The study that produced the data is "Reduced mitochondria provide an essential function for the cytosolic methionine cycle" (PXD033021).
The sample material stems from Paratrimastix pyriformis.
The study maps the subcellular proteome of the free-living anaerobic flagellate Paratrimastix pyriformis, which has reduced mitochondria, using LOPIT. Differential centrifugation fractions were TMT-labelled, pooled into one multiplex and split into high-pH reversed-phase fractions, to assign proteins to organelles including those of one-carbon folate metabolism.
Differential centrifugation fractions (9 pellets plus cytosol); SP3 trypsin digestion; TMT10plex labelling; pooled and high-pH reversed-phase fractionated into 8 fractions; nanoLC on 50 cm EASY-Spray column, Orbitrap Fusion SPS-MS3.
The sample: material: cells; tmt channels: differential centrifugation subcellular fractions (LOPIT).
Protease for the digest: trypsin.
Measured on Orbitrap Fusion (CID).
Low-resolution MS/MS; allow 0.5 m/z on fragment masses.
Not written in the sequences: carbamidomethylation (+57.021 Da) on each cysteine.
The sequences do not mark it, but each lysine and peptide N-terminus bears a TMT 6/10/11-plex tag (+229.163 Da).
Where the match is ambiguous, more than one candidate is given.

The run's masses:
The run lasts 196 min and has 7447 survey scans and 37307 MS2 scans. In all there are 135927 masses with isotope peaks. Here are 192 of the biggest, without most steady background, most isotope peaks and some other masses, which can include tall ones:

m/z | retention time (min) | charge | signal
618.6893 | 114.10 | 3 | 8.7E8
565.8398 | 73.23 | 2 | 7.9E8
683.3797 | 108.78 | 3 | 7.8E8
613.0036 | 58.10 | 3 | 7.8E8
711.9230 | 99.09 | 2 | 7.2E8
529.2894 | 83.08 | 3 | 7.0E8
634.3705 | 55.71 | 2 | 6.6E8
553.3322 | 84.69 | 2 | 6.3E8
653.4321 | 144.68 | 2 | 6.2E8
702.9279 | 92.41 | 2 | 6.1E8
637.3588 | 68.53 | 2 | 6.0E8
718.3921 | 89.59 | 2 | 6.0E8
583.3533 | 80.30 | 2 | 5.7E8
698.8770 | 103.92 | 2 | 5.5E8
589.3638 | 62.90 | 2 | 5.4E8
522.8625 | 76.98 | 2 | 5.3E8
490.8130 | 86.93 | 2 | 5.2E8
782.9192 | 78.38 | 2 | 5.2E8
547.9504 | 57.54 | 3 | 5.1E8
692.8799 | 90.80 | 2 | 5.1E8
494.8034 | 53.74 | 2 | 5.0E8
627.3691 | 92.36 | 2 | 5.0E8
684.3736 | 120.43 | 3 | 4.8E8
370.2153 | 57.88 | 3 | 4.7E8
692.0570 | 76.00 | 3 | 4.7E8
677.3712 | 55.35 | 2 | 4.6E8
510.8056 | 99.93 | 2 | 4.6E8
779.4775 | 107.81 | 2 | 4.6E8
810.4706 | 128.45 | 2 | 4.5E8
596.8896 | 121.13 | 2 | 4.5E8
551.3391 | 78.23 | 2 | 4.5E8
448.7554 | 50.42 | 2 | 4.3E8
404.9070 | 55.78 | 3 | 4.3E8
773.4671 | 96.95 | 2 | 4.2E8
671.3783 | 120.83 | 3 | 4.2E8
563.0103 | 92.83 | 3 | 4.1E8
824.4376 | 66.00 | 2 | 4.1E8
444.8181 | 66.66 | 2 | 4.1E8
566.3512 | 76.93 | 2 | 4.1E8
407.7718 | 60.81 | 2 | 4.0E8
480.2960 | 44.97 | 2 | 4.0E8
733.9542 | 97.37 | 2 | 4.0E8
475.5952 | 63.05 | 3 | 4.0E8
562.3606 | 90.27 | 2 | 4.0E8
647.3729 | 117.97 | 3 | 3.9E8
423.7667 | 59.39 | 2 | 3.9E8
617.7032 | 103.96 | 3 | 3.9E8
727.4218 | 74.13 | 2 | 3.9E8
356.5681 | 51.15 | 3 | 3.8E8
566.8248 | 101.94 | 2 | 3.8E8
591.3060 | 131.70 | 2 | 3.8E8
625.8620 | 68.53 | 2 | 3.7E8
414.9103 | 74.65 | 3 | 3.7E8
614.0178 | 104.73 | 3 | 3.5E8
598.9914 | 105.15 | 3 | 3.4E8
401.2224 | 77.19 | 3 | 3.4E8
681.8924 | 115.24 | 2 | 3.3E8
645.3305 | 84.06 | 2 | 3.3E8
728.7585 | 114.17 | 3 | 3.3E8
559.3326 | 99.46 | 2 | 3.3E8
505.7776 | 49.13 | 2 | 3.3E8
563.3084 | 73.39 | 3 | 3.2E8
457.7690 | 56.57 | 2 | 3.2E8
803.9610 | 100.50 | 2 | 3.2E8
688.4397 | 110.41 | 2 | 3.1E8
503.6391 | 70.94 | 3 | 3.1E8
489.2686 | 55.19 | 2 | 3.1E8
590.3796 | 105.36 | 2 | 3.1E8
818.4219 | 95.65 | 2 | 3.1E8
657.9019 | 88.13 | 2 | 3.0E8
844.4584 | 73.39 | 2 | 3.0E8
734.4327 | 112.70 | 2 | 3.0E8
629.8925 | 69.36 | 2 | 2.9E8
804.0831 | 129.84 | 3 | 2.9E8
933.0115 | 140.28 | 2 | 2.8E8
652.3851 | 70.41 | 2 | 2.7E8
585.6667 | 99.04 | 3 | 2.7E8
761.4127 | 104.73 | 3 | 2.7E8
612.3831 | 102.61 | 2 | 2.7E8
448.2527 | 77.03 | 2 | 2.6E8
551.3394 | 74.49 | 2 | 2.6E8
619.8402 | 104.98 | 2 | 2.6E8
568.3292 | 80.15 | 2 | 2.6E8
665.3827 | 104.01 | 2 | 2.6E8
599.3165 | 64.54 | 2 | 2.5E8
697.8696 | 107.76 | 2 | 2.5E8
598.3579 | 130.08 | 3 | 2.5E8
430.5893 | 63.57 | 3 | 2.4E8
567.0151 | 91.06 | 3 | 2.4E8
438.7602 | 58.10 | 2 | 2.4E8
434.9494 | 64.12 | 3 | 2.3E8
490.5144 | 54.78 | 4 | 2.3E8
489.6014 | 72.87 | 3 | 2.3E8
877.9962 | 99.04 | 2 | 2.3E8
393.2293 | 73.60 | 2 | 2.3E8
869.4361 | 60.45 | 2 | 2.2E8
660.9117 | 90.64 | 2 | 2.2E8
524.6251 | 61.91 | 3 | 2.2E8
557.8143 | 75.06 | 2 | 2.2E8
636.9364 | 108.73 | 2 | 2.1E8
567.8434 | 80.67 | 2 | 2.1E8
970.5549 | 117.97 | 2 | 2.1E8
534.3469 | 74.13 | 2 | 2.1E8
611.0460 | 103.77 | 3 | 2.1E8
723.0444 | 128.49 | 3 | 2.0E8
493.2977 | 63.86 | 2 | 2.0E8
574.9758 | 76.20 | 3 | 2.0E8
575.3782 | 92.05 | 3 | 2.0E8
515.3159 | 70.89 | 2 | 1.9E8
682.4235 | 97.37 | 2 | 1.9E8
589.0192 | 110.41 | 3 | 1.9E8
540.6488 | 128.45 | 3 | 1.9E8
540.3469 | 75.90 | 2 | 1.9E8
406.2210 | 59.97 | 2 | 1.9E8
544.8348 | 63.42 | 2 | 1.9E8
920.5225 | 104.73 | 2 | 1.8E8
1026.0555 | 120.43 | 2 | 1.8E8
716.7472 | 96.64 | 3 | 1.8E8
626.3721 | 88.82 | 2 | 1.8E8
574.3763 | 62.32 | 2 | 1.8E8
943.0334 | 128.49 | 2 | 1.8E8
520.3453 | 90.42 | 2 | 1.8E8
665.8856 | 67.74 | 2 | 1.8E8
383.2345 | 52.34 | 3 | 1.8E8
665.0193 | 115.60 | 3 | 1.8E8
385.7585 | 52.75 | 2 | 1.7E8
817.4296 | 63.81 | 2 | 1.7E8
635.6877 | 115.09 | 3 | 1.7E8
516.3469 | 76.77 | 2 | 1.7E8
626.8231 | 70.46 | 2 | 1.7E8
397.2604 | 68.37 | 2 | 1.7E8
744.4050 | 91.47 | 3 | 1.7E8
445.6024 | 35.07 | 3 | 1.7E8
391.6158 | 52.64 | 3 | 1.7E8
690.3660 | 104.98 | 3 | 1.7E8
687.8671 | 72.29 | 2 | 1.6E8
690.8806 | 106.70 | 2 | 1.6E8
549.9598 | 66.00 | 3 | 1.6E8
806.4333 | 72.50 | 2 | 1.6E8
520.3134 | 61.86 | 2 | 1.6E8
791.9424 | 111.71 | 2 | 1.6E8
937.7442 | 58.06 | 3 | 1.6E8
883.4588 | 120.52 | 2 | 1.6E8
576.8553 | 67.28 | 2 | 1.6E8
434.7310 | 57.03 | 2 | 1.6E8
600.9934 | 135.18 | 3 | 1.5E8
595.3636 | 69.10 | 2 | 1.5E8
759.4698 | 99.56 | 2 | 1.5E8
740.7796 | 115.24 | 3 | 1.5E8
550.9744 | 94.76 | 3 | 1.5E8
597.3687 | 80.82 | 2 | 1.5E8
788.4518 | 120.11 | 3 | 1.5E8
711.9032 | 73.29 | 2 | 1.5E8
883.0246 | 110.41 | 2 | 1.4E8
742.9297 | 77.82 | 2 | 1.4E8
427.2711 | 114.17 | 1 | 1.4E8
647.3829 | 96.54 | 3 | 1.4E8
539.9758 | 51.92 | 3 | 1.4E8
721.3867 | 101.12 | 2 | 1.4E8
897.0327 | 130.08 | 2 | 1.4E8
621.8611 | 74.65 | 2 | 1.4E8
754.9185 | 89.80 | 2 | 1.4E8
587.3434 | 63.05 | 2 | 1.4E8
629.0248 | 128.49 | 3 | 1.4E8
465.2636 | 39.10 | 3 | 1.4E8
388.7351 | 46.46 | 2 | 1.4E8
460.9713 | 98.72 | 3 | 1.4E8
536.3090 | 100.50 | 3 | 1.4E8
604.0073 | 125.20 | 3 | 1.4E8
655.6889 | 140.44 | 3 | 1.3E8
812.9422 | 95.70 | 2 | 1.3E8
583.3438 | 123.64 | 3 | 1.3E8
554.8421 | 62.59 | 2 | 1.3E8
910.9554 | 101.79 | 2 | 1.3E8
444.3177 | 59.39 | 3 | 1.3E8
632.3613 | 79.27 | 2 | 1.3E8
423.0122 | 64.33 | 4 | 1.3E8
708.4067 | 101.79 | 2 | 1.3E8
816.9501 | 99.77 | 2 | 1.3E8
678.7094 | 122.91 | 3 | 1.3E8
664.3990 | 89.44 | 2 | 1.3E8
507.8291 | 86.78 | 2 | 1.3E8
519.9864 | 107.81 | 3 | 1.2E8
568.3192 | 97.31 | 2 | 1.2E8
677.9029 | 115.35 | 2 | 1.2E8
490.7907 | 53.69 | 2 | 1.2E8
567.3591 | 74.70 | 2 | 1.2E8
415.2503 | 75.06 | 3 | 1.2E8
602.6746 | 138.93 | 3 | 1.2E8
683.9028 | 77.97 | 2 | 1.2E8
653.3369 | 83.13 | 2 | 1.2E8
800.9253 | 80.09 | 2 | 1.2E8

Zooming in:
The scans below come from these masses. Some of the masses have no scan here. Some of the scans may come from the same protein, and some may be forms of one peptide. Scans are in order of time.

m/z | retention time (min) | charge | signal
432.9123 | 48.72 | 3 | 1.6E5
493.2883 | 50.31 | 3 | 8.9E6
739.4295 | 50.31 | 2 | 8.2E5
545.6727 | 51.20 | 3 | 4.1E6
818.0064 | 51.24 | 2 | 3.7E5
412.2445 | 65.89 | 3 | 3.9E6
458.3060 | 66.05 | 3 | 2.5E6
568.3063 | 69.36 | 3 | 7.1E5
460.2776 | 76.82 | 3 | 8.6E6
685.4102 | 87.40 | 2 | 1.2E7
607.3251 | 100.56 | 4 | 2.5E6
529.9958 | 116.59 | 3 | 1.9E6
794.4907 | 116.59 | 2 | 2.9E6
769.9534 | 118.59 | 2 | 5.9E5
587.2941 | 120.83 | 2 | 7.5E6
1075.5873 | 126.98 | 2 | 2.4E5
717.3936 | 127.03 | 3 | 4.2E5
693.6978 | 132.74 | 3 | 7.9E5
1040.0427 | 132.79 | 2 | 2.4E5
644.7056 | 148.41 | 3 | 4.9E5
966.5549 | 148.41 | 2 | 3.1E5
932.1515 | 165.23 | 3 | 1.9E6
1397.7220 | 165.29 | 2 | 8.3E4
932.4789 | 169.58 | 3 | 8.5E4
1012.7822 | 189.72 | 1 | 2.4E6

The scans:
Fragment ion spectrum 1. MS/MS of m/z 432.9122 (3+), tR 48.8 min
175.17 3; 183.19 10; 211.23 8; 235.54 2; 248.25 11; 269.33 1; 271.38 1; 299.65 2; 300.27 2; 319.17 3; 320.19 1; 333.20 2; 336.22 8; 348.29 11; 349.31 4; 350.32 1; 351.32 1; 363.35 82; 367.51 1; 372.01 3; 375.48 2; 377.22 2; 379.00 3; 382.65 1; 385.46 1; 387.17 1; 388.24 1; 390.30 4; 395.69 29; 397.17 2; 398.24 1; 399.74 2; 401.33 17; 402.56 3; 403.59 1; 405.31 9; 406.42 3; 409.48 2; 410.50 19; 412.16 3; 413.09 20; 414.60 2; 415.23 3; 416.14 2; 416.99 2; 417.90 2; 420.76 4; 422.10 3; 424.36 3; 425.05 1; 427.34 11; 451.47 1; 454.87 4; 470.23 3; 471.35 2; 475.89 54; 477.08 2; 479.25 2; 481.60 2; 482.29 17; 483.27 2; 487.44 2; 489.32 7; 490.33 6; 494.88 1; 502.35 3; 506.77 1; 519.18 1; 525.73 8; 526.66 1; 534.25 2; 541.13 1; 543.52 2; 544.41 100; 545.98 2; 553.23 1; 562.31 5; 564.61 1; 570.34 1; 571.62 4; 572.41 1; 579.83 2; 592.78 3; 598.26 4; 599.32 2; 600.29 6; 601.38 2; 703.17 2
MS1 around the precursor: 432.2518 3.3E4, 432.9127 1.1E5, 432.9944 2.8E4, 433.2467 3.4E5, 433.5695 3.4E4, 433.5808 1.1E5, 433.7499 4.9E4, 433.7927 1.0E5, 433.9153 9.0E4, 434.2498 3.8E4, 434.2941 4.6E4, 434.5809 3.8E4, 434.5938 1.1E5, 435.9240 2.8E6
Top candidate: ADALVGAHSAR
Match confidence: moderate
Explained peaks: 175.17: y1, 470.23: y4, 598.26: y6, 600.29: b4, 405.31: b7-H2O(2+), 427.34: p-H2O(3+), 599.32: y6 iso1, 601.38: b4 iso1

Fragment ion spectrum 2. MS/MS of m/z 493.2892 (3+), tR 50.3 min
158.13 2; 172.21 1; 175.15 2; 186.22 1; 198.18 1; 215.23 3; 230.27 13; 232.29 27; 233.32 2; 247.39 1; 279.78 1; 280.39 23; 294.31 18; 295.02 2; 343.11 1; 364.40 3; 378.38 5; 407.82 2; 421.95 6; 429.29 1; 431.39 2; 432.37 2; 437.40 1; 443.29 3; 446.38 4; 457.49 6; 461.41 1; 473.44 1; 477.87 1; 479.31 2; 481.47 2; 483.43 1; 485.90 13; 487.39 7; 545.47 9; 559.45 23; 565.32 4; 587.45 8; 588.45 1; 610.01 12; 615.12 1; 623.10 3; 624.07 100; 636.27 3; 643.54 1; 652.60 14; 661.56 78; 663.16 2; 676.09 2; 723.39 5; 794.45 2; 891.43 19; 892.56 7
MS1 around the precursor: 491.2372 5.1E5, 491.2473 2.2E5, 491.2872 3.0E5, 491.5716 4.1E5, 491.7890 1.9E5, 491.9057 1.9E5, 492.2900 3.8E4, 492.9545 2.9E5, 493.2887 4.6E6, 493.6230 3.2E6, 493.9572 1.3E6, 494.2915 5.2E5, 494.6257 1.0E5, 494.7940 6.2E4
Top candidate: KPASAGFEGR
Match confidence: very strong
Explained peaks: 175.15: y1, 232.29: y2, 565.32: y5, 636.27: y6, 723.39: y7, 794.45: y8, 891.43: y9, 446.38: y9(2+), 587.45: b1, 294.31: b1(2+), 378.38: b3(2+), 421.95: b4(2+), 457.49: b5(2+), 485.90: b6(2+), 624.07: b8(2+), 652.60: b9(2+), 158.13: y1-NH3, 215.23: y2-NH3, 559.45: a1 or b7(2+), 487.39: p-H2O(3+), 588.45: b1 iso1, 892.56: y9 iso1

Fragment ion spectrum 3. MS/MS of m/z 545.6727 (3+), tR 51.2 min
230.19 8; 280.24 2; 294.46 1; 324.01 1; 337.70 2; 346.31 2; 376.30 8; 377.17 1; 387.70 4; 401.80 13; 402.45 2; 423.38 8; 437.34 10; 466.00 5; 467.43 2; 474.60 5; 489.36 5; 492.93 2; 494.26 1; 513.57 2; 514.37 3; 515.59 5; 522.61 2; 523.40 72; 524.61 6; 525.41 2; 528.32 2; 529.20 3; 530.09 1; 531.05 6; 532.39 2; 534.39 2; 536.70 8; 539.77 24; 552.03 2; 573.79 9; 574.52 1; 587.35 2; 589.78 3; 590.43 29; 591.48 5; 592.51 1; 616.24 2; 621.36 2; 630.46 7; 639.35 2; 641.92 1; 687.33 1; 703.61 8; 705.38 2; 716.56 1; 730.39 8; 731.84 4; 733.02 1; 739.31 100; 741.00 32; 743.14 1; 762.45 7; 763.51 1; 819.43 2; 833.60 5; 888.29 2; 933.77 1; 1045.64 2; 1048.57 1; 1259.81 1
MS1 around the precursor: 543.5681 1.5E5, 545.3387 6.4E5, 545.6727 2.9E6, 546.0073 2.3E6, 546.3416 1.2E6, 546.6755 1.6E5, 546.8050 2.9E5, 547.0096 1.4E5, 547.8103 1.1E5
Top candidate: KSQAGDTLK
Match confidence: very strong
Explained peaks: 376.30: y1, 489.36: y2, 590.43: y3, 705.38: y4, 762.45: y5, 833.60: y6, 1048.57: y8, 587.35: b1, 337.70: b2(2+), 401.80: b3(2+), 437.34: b4(2+), 466.00: b5(2+), 1045.64: b6, 523.40: b6(2+), 573.79: b7(2+), 630.46: b8(2+), 514.37: b6-H2O(2+), 539.77: p-H2O(3+), 377.17: y1 iso1, 591.48: y3 iso1, 763.51: y5 iso1

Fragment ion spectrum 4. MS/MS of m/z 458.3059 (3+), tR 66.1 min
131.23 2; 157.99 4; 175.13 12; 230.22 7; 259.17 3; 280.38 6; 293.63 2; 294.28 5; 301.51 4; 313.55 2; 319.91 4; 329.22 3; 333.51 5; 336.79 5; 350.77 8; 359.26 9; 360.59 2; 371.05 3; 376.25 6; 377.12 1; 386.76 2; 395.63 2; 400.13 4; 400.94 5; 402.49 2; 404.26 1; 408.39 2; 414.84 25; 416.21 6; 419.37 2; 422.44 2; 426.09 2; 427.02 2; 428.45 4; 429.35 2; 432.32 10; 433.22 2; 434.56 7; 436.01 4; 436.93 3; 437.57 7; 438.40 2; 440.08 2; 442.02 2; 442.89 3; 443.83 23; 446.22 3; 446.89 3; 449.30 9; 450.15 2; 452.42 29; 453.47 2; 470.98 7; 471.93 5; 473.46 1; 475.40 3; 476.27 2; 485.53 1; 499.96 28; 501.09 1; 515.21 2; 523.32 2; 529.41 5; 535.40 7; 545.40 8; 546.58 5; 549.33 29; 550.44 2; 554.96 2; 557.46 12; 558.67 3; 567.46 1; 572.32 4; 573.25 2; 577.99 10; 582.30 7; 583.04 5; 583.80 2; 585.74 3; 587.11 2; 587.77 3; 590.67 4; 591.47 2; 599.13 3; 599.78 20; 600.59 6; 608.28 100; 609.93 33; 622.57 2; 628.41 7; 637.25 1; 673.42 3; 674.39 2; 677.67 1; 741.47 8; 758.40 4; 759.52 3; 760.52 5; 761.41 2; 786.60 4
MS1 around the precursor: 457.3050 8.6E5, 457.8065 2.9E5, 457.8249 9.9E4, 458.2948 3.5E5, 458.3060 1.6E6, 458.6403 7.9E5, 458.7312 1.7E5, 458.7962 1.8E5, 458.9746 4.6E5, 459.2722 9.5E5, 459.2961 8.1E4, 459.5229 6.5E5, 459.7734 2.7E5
Top candidate: KLQIGVTR
Match confidence: very strong
Explained peaks: 175.13: y1, 432.32: y4, 545.40: y5, 673.42: y6, 786.60: y7, 414.84: b3(2+), 499.96: b5(2+), 549.33: b6(2+), 599.78: b7(2+), 452.42: p-H2O(3+), 433.22: y4 iso1, 674.39: y6 iso1

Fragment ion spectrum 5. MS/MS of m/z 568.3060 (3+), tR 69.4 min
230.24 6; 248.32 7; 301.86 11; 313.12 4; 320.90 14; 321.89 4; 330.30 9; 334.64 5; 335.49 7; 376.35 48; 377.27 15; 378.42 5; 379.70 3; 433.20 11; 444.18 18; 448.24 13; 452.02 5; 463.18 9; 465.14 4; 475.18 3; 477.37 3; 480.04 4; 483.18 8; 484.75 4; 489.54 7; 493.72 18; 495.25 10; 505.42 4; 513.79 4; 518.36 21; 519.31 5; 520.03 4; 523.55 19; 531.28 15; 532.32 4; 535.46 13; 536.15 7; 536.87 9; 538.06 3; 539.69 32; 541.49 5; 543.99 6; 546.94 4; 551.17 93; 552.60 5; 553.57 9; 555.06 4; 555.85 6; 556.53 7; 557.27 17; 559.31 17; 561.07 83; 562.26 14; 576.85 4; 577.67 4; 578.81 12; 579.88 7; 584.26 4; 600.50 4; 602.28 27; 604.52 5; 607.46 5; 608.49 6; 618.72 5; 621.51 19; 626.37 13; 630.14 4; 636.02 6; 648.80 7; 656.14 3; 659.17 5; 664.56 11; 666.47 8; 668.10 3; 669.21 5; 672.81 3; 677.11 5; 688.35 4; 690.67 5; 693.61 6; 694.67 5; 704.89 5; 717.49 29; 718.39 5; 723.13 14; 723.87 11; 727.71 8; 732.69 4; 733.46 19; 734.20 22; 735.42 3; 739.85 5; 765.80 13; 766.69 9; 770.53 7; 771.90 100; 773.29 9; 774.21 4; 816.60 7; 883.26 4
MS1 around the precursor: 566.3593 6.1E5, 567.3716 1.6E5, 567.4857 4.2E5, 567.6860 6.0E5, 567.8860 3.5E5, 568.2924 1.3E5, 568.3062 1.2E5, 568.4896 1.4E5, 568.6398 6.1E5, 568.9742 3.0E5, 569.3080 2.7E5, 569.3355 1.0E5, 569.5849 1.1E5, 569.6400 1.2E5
Top candidate: no peptide assigned

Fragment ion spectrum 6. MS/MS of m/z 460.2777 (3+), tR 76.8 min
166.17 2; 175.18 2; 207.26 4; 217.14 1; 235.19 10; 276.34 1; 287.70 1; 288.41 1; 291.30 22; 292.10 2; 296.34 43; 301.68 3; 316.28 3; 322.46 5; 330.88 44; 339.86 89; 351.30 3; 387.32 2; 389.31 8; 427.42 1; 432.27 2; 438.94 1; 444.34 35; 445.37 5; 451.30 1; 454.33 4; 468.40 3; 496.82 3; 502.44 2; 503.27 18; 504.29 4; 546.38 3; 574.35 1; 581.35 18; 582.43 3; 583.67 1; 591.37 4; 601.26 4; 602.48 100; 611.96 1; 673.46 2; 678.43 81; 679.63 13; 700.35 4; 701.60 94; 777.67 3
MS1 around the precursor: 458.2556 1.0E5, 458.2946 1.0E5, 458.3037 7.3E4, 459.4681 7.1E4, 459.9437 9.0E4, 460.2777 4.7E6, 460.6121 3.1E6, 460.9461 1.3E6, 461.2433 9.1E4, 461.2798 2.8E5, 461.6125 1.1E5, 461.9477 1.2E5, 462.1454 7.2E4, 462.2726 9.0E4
Top candidate: AMAVVPHGVLR
Match confidence: very strong
Explained peaks: 175.18: y1, 387.32: y3, 444.34: y4, 581.35: y5, 291.30: y5(2+), 678.43: y6, 339.86: y6(2+), 777.67: y7, 389.31: y7(2+), 503.27: b3, 602.48: b4, 701.60: b5, 351.30: b5(2+), 468.40: b7(2+), 496.82: b8(2+), 546.38: b9(2+), 445.37: y4 iso1, 504.29: b3 iso1, 582.43: y5 iso1

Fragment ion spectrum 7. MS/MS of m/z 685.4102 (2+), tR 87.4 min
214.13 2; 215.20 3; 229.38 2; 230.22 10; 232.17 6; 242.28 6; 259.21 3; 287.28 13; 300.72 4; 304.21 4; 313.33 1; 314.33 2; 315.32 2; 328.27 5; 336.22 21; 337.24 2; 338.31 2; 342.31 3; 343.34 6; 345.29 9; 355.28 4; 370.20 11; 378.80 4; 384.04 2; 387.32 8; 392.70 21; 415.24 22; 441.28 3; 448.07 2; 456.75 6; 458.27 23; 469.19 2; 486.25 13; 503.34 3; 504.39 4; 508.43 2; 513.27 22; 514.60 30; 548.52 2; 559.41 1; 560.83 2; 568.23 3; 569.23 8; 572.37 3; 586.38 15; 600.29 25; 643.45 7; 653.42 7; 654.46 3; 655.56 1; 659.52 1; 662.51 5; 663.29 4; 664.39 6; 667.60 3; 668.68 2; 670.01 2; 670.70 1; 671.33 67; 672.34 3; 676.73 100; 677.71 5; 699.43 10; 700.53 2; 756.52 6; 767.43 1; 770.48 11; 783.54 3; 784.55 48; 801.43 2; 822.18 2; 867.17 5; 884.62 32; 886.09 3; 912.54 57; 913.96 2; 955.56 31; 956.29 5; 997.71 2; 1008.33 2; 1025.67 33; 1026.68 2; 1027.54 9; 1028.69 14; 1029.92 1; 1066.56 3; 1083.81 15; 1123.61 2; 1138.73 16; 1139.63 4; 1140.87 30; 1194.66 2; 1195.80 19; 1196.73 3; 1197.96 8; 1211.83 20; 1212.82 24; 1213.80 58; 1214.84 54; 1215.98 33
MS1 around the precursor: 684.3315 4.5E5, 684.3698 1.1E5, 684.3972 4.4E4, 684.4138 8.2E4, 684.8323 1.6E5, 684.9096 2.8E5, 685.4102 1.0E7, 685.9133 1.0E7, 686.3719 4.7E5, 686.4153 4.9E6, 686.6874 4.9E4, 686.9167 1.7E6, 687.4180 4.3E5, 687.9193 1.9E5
Top candidate: GQANAIQLLGR
Match confidence: very strong
Explained peaks: 232.17: y2, 345.29: y3, 586.38: y5, 699.43: y6, 770.48: y7, 884.62: y8, 955.56: y9, 1083.81: y10, 287.28: b1, 415.24: b2, 486.25: b3, 600.29: b4, 671.33: b5, 784.55: b6, 912.54: b7, 1025.67: b8, 1138.73: b9, 1195.80: b10, 215.20: y2-NH3, 328.27: y3-NH3, 441.28: y4-NH3, 1066.56: y10-NH3, 653.42: b5-H2O, 259.21: a1, 387.32: a2, 572.37: a4, 643.45: a5, 756.52: a6, 458.27: y4 or a3, 676.73: p-H2O(2+), 672.34: b5 iso1, 700.53: y6 iso1, 1026.68: b8 iso1, 1139.63: b9 iso1, 1196.73: b10 iso1

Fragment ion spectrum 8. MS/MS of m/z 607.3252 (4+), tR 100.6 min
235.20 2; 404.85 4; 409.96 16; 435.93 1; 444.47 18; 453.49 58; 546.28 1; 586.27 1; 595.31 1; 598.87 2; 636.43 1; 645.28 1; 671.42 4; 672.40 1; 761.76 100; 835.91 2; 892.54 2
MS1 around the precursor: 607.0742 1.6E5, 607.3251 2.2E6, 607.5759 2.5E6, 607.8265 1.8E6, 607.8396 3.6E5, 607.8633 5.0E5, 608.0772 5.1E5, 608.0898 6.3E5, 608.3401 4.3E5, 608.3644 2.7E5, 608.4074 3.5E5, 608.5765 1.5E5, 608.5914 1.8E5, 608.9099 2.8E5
Top candidate: GRDWGYETIVDPHGNVLIR
Match confidence: weak
Explained peaks: 671.42: y6, 404.85: y7(2+), 453.49: y8(2+), 761.76: b11(2+), 444.47: y8-H2O(2+), 672.40: y6 iso1

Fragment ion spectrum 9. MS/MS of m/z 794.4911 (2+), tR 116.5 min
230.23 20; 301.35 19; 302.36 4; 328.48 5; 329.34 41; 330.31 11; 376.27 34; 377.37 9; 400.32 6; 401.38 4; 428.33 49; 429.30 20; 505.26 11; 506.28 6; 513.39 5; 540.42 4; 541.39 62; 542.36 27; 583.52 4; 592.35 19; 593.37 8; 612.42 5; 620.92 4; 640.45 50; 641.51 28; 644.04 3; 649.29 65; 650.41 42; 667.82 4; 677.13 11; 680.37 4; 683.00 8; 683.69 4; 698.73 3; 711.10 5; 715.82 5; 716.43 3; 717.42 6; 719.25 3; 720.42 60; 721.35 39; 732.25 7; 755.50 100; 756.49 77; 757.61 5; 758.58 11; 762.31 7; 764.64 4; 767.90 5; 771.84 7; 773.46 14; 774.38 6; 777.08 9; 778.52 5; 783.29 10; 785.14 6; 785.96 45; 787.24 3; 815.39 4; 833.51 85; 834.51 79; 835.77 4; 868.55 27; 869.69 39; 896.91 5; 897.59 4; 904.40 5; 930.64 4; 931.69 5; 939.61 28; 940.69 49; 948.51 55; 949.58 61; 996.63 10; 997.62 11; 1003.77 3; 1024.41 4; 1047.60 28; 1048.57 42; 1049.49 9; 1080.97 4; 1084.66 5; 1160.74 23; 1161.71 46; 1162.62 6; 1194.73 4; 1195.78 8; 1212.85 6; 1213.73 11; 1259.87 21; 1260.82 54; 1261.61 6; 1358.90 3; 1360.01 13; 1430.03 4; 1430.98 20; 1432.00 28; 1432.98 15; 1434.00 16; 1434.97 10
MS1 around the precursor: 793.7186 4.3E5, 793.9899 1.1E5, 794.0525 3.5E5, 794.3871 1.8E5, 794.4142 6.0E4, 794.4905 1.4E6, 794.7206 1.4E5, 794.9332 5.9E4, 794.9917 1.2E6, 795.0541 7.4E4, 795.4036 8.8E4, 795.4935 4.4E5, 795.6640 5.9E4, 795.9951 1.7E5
Top candidate: VVLVDLAGSEK
Match confidence: very strong
Explained peaks: 376.27: y1, 505.26: y2, 592.35: y3, 649.29: y4, 720.42: y5, 833.51: y6, 948.51: y7, 1047.60: y8, 1160.74: y9, 1259.87: y10, 329.34: b1, 428.33: b2, 541.39: b3, 640.45: b4, 755.50: b5, 868.55: b6, 939.61: b7, 996.63: b8, 1212.85: b10, 815.39: y6-H2O, 1194.73: b10-H2O, 301.35: a1, 400.32: a2, 513.39: a3, 612.42: a4, 785.96: p-H2O(2+), 377.37: y1 iso1, 542.36: b3 iso1, 593.37: y3 iso1

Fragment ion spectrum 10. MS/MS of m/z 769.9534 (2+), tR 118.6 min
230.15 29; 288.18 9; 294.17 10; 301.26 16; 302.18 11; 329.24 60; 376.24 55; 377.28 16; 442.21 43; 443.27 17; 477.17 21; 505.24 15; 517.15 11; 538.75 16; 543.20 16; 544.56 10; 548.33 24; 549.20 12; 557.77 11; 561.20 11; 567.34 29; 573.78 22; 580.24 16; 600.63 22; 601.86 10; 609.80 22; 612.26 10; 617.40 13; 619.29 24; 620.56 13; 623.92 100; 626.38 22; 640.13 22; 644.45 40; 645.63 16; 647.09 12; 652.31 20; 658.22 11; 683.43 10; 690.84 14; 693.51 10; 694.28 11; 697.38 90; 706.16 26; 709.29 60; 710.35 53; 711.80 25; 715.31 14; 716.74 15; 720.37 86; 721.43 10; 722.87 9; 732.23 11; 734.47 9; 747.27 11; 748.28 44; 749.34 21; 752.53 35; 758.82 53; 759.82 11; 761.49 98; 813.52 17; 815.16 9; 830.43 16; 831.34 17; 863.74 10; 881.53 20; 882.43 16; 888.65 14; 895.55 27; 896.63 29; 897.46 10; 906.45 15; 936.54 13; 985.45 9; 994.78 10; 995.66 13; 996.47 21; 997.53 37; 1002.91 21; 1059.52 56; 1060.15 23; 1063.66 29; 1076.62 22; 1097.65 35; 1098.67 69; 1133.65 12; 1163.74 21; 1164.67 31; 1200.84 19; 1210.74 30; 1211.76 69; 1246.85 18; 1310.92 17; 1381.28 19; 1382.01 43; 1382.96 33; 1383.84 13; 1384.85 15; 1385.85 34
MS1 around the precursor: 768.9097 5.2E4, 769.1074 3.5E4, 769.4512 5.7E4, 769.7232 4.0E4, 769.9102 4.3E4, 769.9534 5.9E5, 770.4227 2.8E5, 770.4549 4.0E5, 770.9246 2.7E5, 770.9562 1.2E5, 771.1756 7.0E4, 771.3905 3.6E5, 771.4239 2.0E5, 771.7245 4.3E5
Top candidate: VITTWGFEK
Match confidence: very strong
Explained peaks: 376.24: y1, 505.24: y2, 652.31: y3, 709.29: y4, 895.55: y5, 996.47: y6, 1097.65: y7, 1210.74: y8, 329.24: b1, 442.21: b2, 543.20: b3, 644.45: b4, 830.43: b5, 1163.74: b8, 626.38: b4-H2O, 301.26: a1, 377.28: y1 iso1, 443.27: b2 iso1, 645.63: b4 iso1

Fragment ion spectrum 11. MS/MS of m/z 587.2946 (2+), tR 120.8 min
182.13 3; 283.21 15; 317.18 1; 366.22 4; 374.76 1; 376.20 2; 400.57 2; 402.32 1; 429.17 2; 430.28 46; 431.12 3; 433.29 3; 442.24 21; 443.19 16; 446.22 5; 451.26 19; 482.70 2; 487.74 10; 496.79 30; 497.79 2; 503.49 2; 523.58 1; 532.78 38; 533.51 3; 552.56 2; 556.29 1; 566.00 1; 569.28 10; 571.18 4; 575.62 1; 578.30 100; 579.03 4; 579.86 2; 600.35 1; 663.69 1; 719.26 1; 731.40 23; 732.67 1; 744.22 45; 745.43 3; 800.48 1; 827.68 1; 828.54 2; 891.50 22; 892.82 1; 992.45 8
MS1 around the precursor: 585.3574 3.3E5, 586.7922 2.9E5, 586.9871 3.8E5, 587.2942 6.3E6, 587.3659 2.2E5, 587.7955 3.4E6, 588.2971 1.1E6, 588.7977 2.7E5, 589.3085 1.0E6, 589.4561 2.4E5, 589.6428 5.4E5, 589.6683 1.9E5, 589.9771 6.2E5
Top candidate: SLPGFCTY
Match confidence: very strong
Explained peaks: 182.13: y1, 283.21: y2, 443.19: y3, 744.22: y6, 430.28: b2, 731.40: b5, 891.50: b6, 992.45: b7, 578.30: p-H2O(2+), 431.12: b2 iso1

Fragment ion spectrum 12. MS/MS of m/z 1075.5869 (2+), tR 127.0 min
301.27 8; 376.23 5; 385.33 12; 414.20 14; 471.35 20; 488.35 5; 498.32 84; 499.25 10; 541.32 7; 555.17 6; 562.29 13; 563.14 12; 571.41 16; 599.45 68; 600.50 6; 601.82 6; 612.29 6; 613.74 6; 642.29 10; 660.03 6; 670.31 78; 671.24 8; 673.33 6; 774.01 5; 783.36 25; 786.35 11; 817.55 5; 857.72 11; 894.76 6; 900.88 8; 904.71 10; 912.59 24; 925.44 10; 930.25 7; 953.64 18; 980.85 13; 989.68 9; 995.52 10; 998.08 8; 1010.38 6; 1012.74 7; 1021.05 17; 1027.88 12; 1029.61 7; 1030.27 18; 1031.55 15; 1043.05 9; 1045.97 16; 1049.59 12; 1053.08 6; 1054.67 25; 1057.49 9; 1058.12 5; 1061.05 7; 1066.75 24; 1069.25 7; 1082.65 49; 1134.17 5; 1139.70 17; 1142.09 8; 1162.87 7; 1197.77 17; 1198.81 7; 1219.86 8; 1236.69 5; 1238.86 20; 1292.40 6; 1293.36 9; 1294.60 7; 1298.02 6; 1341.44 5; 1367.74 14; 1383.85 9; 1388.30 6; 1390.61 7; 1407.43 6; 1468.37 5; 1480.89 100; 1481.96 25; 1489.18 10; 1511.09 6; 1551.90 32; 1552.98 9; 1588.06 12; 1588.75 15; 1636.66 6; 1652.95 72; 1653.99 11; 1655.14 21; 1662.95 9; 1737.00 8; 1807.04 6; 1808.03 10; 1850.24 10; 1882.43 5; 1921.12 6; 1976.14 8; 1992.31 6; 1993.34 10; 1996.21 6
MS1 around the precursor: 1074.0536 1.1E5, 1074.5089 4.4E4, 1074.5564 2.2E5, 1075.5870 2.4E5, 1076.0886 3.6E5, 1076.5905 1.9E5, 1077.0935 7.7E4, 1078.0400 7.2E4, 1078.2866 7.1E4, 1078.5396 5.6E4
Top candidate: ALGQAPGEDAVELGDLPIR
Match confidence: very strong
Explained peaks: 385.33: y3, 498.32: y4, 670.31: y6, 912.59: y8, 1082.65: y10, 1197.77: y11, 1383.85: y13, 1551.90: y15, 1737.00: y17, 301.27: b1, 471.35: b3, 599.45: b4, 953.64: b8, 1139.70: b10, 1238.86: b11, 1367.74: b12, 1652.95: b15, 1976.14: b18, 1662.95: y16-NH3, 571.41: a4, 1480.89: y14 or b13, 1066.75: p-H2O(2+), 499.25: y4 iso1, 600.50: b4 iso1, 671.24: y6 iso1, 1198.81: y11 iso1, 1552.98: y15 iso1, 1653.99: b15 iso1

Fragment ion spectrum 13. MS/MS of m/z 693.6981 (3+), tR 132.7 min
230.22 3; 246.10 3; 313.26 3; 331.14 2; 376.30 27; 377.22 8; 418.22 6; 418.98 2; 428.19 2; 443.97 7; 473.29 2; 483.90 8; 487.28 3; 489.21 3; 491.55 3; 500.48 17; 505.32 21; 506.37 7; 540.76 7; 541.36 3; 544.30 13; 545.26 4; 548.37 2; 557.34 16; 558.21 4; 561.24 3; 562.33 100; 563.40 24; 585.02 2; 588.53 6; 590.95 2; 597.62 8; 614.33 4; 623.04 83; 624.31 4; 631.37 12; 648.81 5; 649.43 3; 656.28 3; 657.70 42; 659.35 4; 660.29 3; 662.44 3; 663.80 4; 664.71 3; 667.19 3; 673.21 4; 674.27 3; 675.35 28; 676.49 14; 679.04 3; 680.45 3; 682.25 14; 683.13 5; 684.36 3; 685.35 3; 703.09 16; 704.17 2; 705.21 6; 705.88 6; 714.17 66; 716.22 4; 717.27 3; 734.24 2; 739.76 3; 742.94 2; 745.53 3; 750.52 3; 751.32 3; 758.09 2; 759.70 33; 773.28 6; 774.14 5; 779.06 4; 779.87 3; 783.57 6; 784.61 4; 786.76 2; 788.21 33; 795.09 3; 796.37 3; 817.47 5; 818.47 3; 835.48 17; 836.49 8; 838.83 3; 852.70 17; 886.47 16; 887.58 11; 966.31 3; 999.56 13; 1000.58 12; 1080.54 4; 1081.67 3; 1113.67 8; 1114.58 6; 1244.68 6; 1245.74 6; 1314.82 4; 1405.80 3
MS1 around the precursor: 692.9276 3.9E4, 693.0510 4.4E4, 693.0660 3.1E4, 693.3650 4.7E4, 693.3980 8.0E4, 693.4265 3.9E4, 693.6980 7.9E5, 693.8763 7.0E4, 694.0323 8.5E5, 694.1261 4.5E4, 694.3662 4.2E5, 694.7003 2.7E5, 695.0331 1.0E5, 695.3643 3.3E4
Top candidate: GWDQGLLNMCIGEK
Match confidence: very strong
Explained peaks: 376.30: y1, 505.32: y2, 562.33: y3, 675.35: y4, 835.48: y5, 1080.54: y7, 540.76: y7(2+), 682.25: y10(2+), 473.29: b2, 773.28: b5, 886.47: b6, 999.56: b7, 500.48: b7(2+), 1113.67: b8, 557.34: b8(2+), 1244.68: b9, 623.04: b9(2+), 703.09: b10(2+), 759.70: b11(2+), 788.21: b12(2+), 852.70: b13(2+), 487.28: y2-H2O, 544.30: y3-H2O, 817.47: y5-H2O, 377.22: y1 iso1, 506.37: y2 iso1, 545.26: y3-H2O iso1, 563.40: y3 iso1, 676.49: y4 iso1, 836.49: y5 iso1, 887.58: b6 iso1, 1081.67: y7 iso1, 1114.58: b8 iso1

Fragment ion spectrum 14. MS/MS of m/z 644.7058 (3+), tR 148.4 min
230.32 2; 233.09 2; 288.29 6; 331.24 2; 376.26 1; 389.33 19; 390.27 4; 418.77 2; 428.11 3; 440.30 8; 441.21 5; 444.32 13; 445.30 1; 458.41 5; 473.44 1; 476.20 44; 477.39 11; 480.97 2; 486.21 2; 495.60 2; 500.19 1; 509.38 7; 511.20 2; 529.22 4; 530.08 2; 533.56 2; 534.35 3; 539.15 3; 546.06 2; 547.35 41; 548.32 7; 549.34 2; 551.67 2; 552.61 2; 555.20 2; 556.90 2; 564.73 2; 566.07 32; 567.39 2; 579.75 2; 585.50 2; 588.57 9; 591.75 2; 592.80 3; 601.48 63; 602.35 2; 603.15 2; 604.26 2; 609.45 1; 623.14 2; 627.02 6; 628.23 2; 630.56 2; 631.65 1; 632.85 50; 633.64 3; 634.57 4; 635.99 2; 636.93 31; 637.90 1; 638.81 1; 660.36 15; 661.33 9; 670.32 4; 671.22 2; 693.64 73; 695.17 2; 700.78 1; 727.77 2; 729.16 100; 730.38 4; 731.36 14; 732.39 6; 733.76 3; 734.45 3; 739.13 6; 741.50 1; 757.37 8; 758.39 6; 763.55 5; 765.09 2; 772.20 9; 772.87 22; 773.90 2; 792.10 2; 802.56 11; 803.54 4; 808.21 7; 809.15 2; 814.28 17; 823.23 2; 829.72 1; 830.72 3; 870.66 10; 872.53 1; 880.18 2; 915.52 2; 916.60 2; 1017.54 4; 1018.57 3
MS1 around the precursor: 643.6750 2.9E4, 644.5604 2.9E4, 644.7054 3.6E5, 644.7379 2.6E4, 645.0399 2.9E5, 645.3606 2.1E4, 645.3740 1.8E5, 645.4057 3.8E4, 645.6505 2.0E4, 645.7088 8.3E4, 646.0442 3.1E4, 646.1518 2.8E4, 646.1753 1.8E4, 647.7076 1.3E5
Top candidate: TLPESPYLAALASTLR
Match confidence: very strong
Explained peaks: 288.29: y2, 389.33: y3, 476.20: y4, 547.35: y5, 660.36: y6, 731.36: y7, 802.56: y8, 588.57: y11(2+), 444.32: b2, 670.32: b4, 757.37: b5, 1017.54: b7, 566.07: b8(2+), 601.48: b9(2+), 636.93: b10(2+), 693.64: b11(2+), 729.16: b12(2+), 772.87: b13(2+), 814.28: b14-H2O(2+), 870.66: b15-H2O(2+), 390.27: y3 iso1, 445.30: b2 iso1, 477.39: y4 iso1, 548.32: y5 iso1, 671.22: b4 iso1, 732.39: y7 iso1, 803.54: y8 iso1

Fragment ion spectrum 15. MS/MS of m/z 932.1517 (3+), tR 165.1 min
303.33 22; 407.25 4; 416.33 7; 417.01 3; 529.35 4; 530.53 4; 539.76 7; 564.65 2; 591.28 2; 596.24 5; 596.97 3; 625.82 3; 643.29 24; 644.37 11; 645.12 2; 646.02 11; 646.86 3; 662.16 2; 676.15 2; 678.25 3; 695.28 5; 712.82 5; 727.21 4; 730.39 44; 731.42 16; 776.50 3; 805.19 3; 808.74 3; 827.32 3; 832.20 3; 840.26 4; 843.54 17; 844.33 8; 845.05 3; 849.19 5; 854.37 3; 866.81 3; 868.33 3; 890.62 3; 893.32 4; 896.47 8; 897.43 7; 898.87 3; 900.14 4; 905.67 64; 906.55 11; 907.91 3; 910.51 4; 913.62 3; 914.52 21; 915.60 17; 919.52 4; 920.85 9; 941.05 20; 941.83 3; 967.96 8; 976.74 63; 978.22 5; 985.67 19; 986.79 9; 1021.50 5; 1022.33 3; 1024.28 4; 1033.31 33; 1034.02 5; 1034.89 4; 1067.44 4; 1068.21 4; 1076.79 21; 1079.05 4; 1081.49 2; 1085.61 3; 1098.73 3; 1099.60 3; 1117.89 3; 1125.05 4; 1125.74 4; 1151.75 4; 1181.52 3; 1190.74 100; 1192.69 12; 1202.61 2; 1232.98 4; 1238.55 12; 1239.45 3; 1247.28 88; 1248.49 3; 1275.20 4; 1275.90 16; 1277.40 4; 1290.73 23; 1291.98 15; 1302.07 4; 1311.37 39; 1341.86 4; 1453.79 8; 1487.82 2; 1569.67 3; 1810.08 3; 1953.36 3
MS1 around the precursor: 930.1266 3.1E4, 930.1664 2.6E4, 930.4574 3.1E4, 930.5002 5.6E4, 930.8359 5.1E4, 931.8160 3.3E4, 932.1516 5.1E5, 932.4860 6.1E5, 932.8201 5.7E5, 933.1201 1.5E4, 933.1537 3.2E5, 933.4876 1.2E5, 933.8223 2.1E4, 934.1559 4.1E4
Top candidate: SSCNSQQGLVYDQLAALSNLLGAR
Match confidence: very strong
Explained peaks: 303.33: y3, 416.33: y4, 529.35: y5, 643.29: y6, 730.39: y7, 843.54: y8, 914.52: y9, 985.67: y10, 1098.73: y11, 1341.86: y13, 678.25: b4, 893.32: b6, 1021.50: b7, 1290.73: b10, 646.02: b10(2+), 1453.79: b11, 1810.08: b14, 905.67: b14(2+), 941.05: b15(2+), 976.74: b16(2+), 1033.31: b17(2+), 1076.79: b18(2+), 1275.20: b22(2+), 644.37: y6 iso1, 731.42: y7 iso1, 986.79: y10 iso1, 1022.33: b7 iso1, 1099.60: y11 iso1

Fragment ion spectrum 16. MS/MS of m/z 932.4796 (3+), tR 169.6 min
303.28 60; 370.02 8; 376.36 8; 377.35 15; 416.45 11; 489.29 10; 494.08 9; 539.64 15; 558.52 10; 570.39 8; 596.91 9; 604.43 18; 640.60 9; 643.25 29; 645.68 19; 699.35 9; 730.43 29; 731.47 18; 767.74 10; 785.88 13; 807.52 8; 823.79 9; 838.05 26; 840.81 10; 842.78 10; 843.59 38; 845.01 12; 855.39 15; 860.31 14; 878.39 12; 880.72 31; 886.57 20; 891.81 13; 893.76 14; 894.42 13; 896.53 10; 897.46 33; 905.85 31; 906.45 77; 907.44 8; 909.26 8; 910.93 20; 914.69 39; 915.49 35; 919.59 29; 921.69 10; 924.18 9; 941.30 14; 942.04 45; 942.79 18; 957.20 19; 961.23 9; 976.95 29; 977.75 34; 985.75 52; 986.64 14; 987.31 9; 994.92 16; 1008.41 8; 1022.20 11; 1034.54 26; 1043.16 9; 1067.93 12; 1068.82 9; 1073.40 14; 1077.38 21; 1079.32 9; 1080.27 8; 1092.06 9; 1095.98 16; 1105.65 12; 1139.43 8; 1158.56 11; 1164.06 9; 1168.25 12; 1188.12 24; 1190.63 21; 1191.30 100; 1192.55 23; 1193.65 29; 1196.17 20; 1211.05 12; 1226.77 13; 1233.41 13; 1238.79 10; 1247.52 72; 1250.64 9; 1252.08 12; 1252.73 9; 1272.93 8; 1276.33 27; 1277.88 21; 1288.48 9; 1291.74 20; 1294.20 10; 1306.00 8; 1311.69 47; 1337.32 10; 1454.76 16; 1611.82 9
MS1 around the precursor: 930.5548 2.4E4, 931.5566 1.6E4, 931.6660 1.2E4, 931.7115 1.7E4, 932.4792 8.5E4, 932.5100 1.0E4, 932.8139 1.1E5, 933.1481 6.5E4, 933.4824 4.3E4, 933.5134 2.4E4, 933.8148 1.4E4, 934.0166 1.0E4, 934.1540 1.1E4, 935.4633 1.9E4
Top candidate: SSCN(+0.98)SQQGLVYDQLAALSNLLGAR
Match confidence: weak
Competing matches: SSCNSQ(+0.98)QGLVYDQLAALSNLLGAR (weak); SSCNSQQ(+0.98)GLVYDQLAALSNLLGAR (very weak)
The doubt is over which residue is modified.
Explained peaks under the best match: 303.28: y3, 416.45: y4, 730.43: y7, 843.59: y8, 914.69: y9, 985.75: y10, 1226.77: y12, 894.42: b6, 1291.74: b10, 1454.76: b11, 905.85: b14(2+), 976.95: b16(2+), 1077.38: b18(2+), 1190.63: b20(2+), 1247.52: b21(2+), 376.36: a2, 731.47: y7 iso1, 986.64: y10 iso1

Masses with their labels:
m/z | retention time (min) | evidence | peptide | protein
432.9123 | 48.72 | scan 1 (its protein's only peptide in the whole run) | ADALVGAHSAR (uncertain) | microtubule-severing ATPase (A0ABQ8UCC5), if the peptide is right (rests on one peptide)
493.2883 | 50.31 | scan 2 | KPASAGFEGR | Aminoacyl-histidine dipeptidase (A0ABQ8UM35)
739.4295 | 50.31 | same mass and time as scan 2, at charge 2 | KPASAGFEGR | Aminoacyl-histidine dipeptidase (A0ABQ8UM35)
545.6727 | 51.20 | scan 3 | KSQAGDTLK | peptidylprolyl isomerase (A0ABQ8UN35)
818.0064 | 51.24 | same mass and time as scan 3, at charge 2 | KSQAGDTLK | peptidylprolyl isomerase (A0ABQ8UN35)
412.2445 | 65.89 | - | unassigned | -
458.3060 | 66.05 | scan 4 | KLQIGVTR | peptidylprolyl isomerase (A0ABQ8UN35)
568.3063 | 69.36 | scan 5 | unassigned | -
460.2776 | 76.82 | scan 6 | AMAVVPHGVLR | Aminoacyl-histidine dipeptidase (A0ABQ8UM35)
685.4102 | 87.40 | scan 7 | GQANAIQLLGR | Aminoacyl-histidine dipeptidase (A0ABQ8UM35)
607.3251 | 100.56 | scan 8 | GRDWGYETIVDPHGNVLIR (uncertain) | Aminoacyl-histidine dipeptidase (A0ABQ8UM35), if the peptide is right
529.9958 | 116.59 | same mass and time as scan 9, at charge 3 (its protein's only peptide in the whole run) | VVLVDLAGSEK | Kinesin-like protein (A0ABQ8UK85) (rests on one peptide)
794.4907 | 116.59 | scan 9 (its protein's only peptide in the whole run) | VVLVDLAGSEK | Kinesin-like protein (A0ABQ8UK85) (rests on one peptide)
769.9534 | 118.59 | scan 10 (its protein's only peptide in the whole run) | VITTWGFEK | Retinol dehydrogenase 13 (A0ABQ8UJK9) (rests on one peptide)
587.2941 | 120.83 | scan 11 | SLPGFCTY | Aminoacyl-histidine dipeptidase (A0ABQ8UM35)
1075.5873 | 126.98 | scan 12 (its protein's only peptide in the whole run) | ALGQAPGEDAVELGDLPIR | Uncharacterized protein (A0ABQ8USQ1) (rests on one peptide)
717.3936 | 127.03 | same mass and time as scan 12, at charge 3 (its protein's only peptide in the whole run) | ALGQAPGEDAVELGDLPIR | Uncharacterized protein (A0ABQ8USQ1) (rests on one peptide)
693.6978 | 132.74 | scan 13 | GWDQGLLNMCIGEK | peptidylprolyl isomerase (A0ABQ8UN35)
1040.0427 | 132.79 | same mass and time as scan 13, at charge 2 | GWDQGLLNMCIGEK | peptidylprolyl isomerase (A0ABQ8UN35)
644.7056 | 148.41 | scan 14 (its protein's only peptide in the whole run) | TLPESPYLAALASTLR | RING-type domain-containing protein (A0ABQ8UQ10) (rests on one peptide)
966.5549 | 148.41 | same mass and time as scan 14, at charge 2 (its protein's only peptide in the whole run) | TLPESPYLAALASTLR | RING-type domain-containing protein (A0ABQ8UQ10) (rests on one peptide)
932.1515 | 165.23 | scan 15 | SSCNSQQGLVYDQLAALSNLLGAR | Aminoacyl-histidine dipeptidase (A0ABQ8UM35)
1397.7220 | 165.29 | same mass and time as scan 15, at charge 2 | SSCNSQQGLVYDQLAALSNLLGAR | Aminoacyl-histidine dipeptidase (A0ABQ8UM35)
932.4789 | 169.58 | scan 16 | SSCN(+0.98)SQQGLVYDQLAALSNLLGAR (site uncertain) | Aminoacyl-histidine dipeptidase (A0ABQ8UM35)
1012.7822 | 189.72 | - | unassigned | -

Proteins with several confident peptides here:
- Scans 2, 6, 7, 11, 15 and 16: 5 peptides of Aminoacyl-histidine dipeptidase (PAPYR_5756, A0ABQ8UM35). These scans cover residues 60-69, 250-260, 396-406, 445-468 and 547-554 of its 563 residues. Scan 8 may belong here too.
- Scans 3, 4 and 13: 3 peptides of peptidylprolyl isomerase (PAPYR_3226, A0ABQ8UN35). These scans cover residues 32-39, 49-57 and 93-106 of its 148 residues.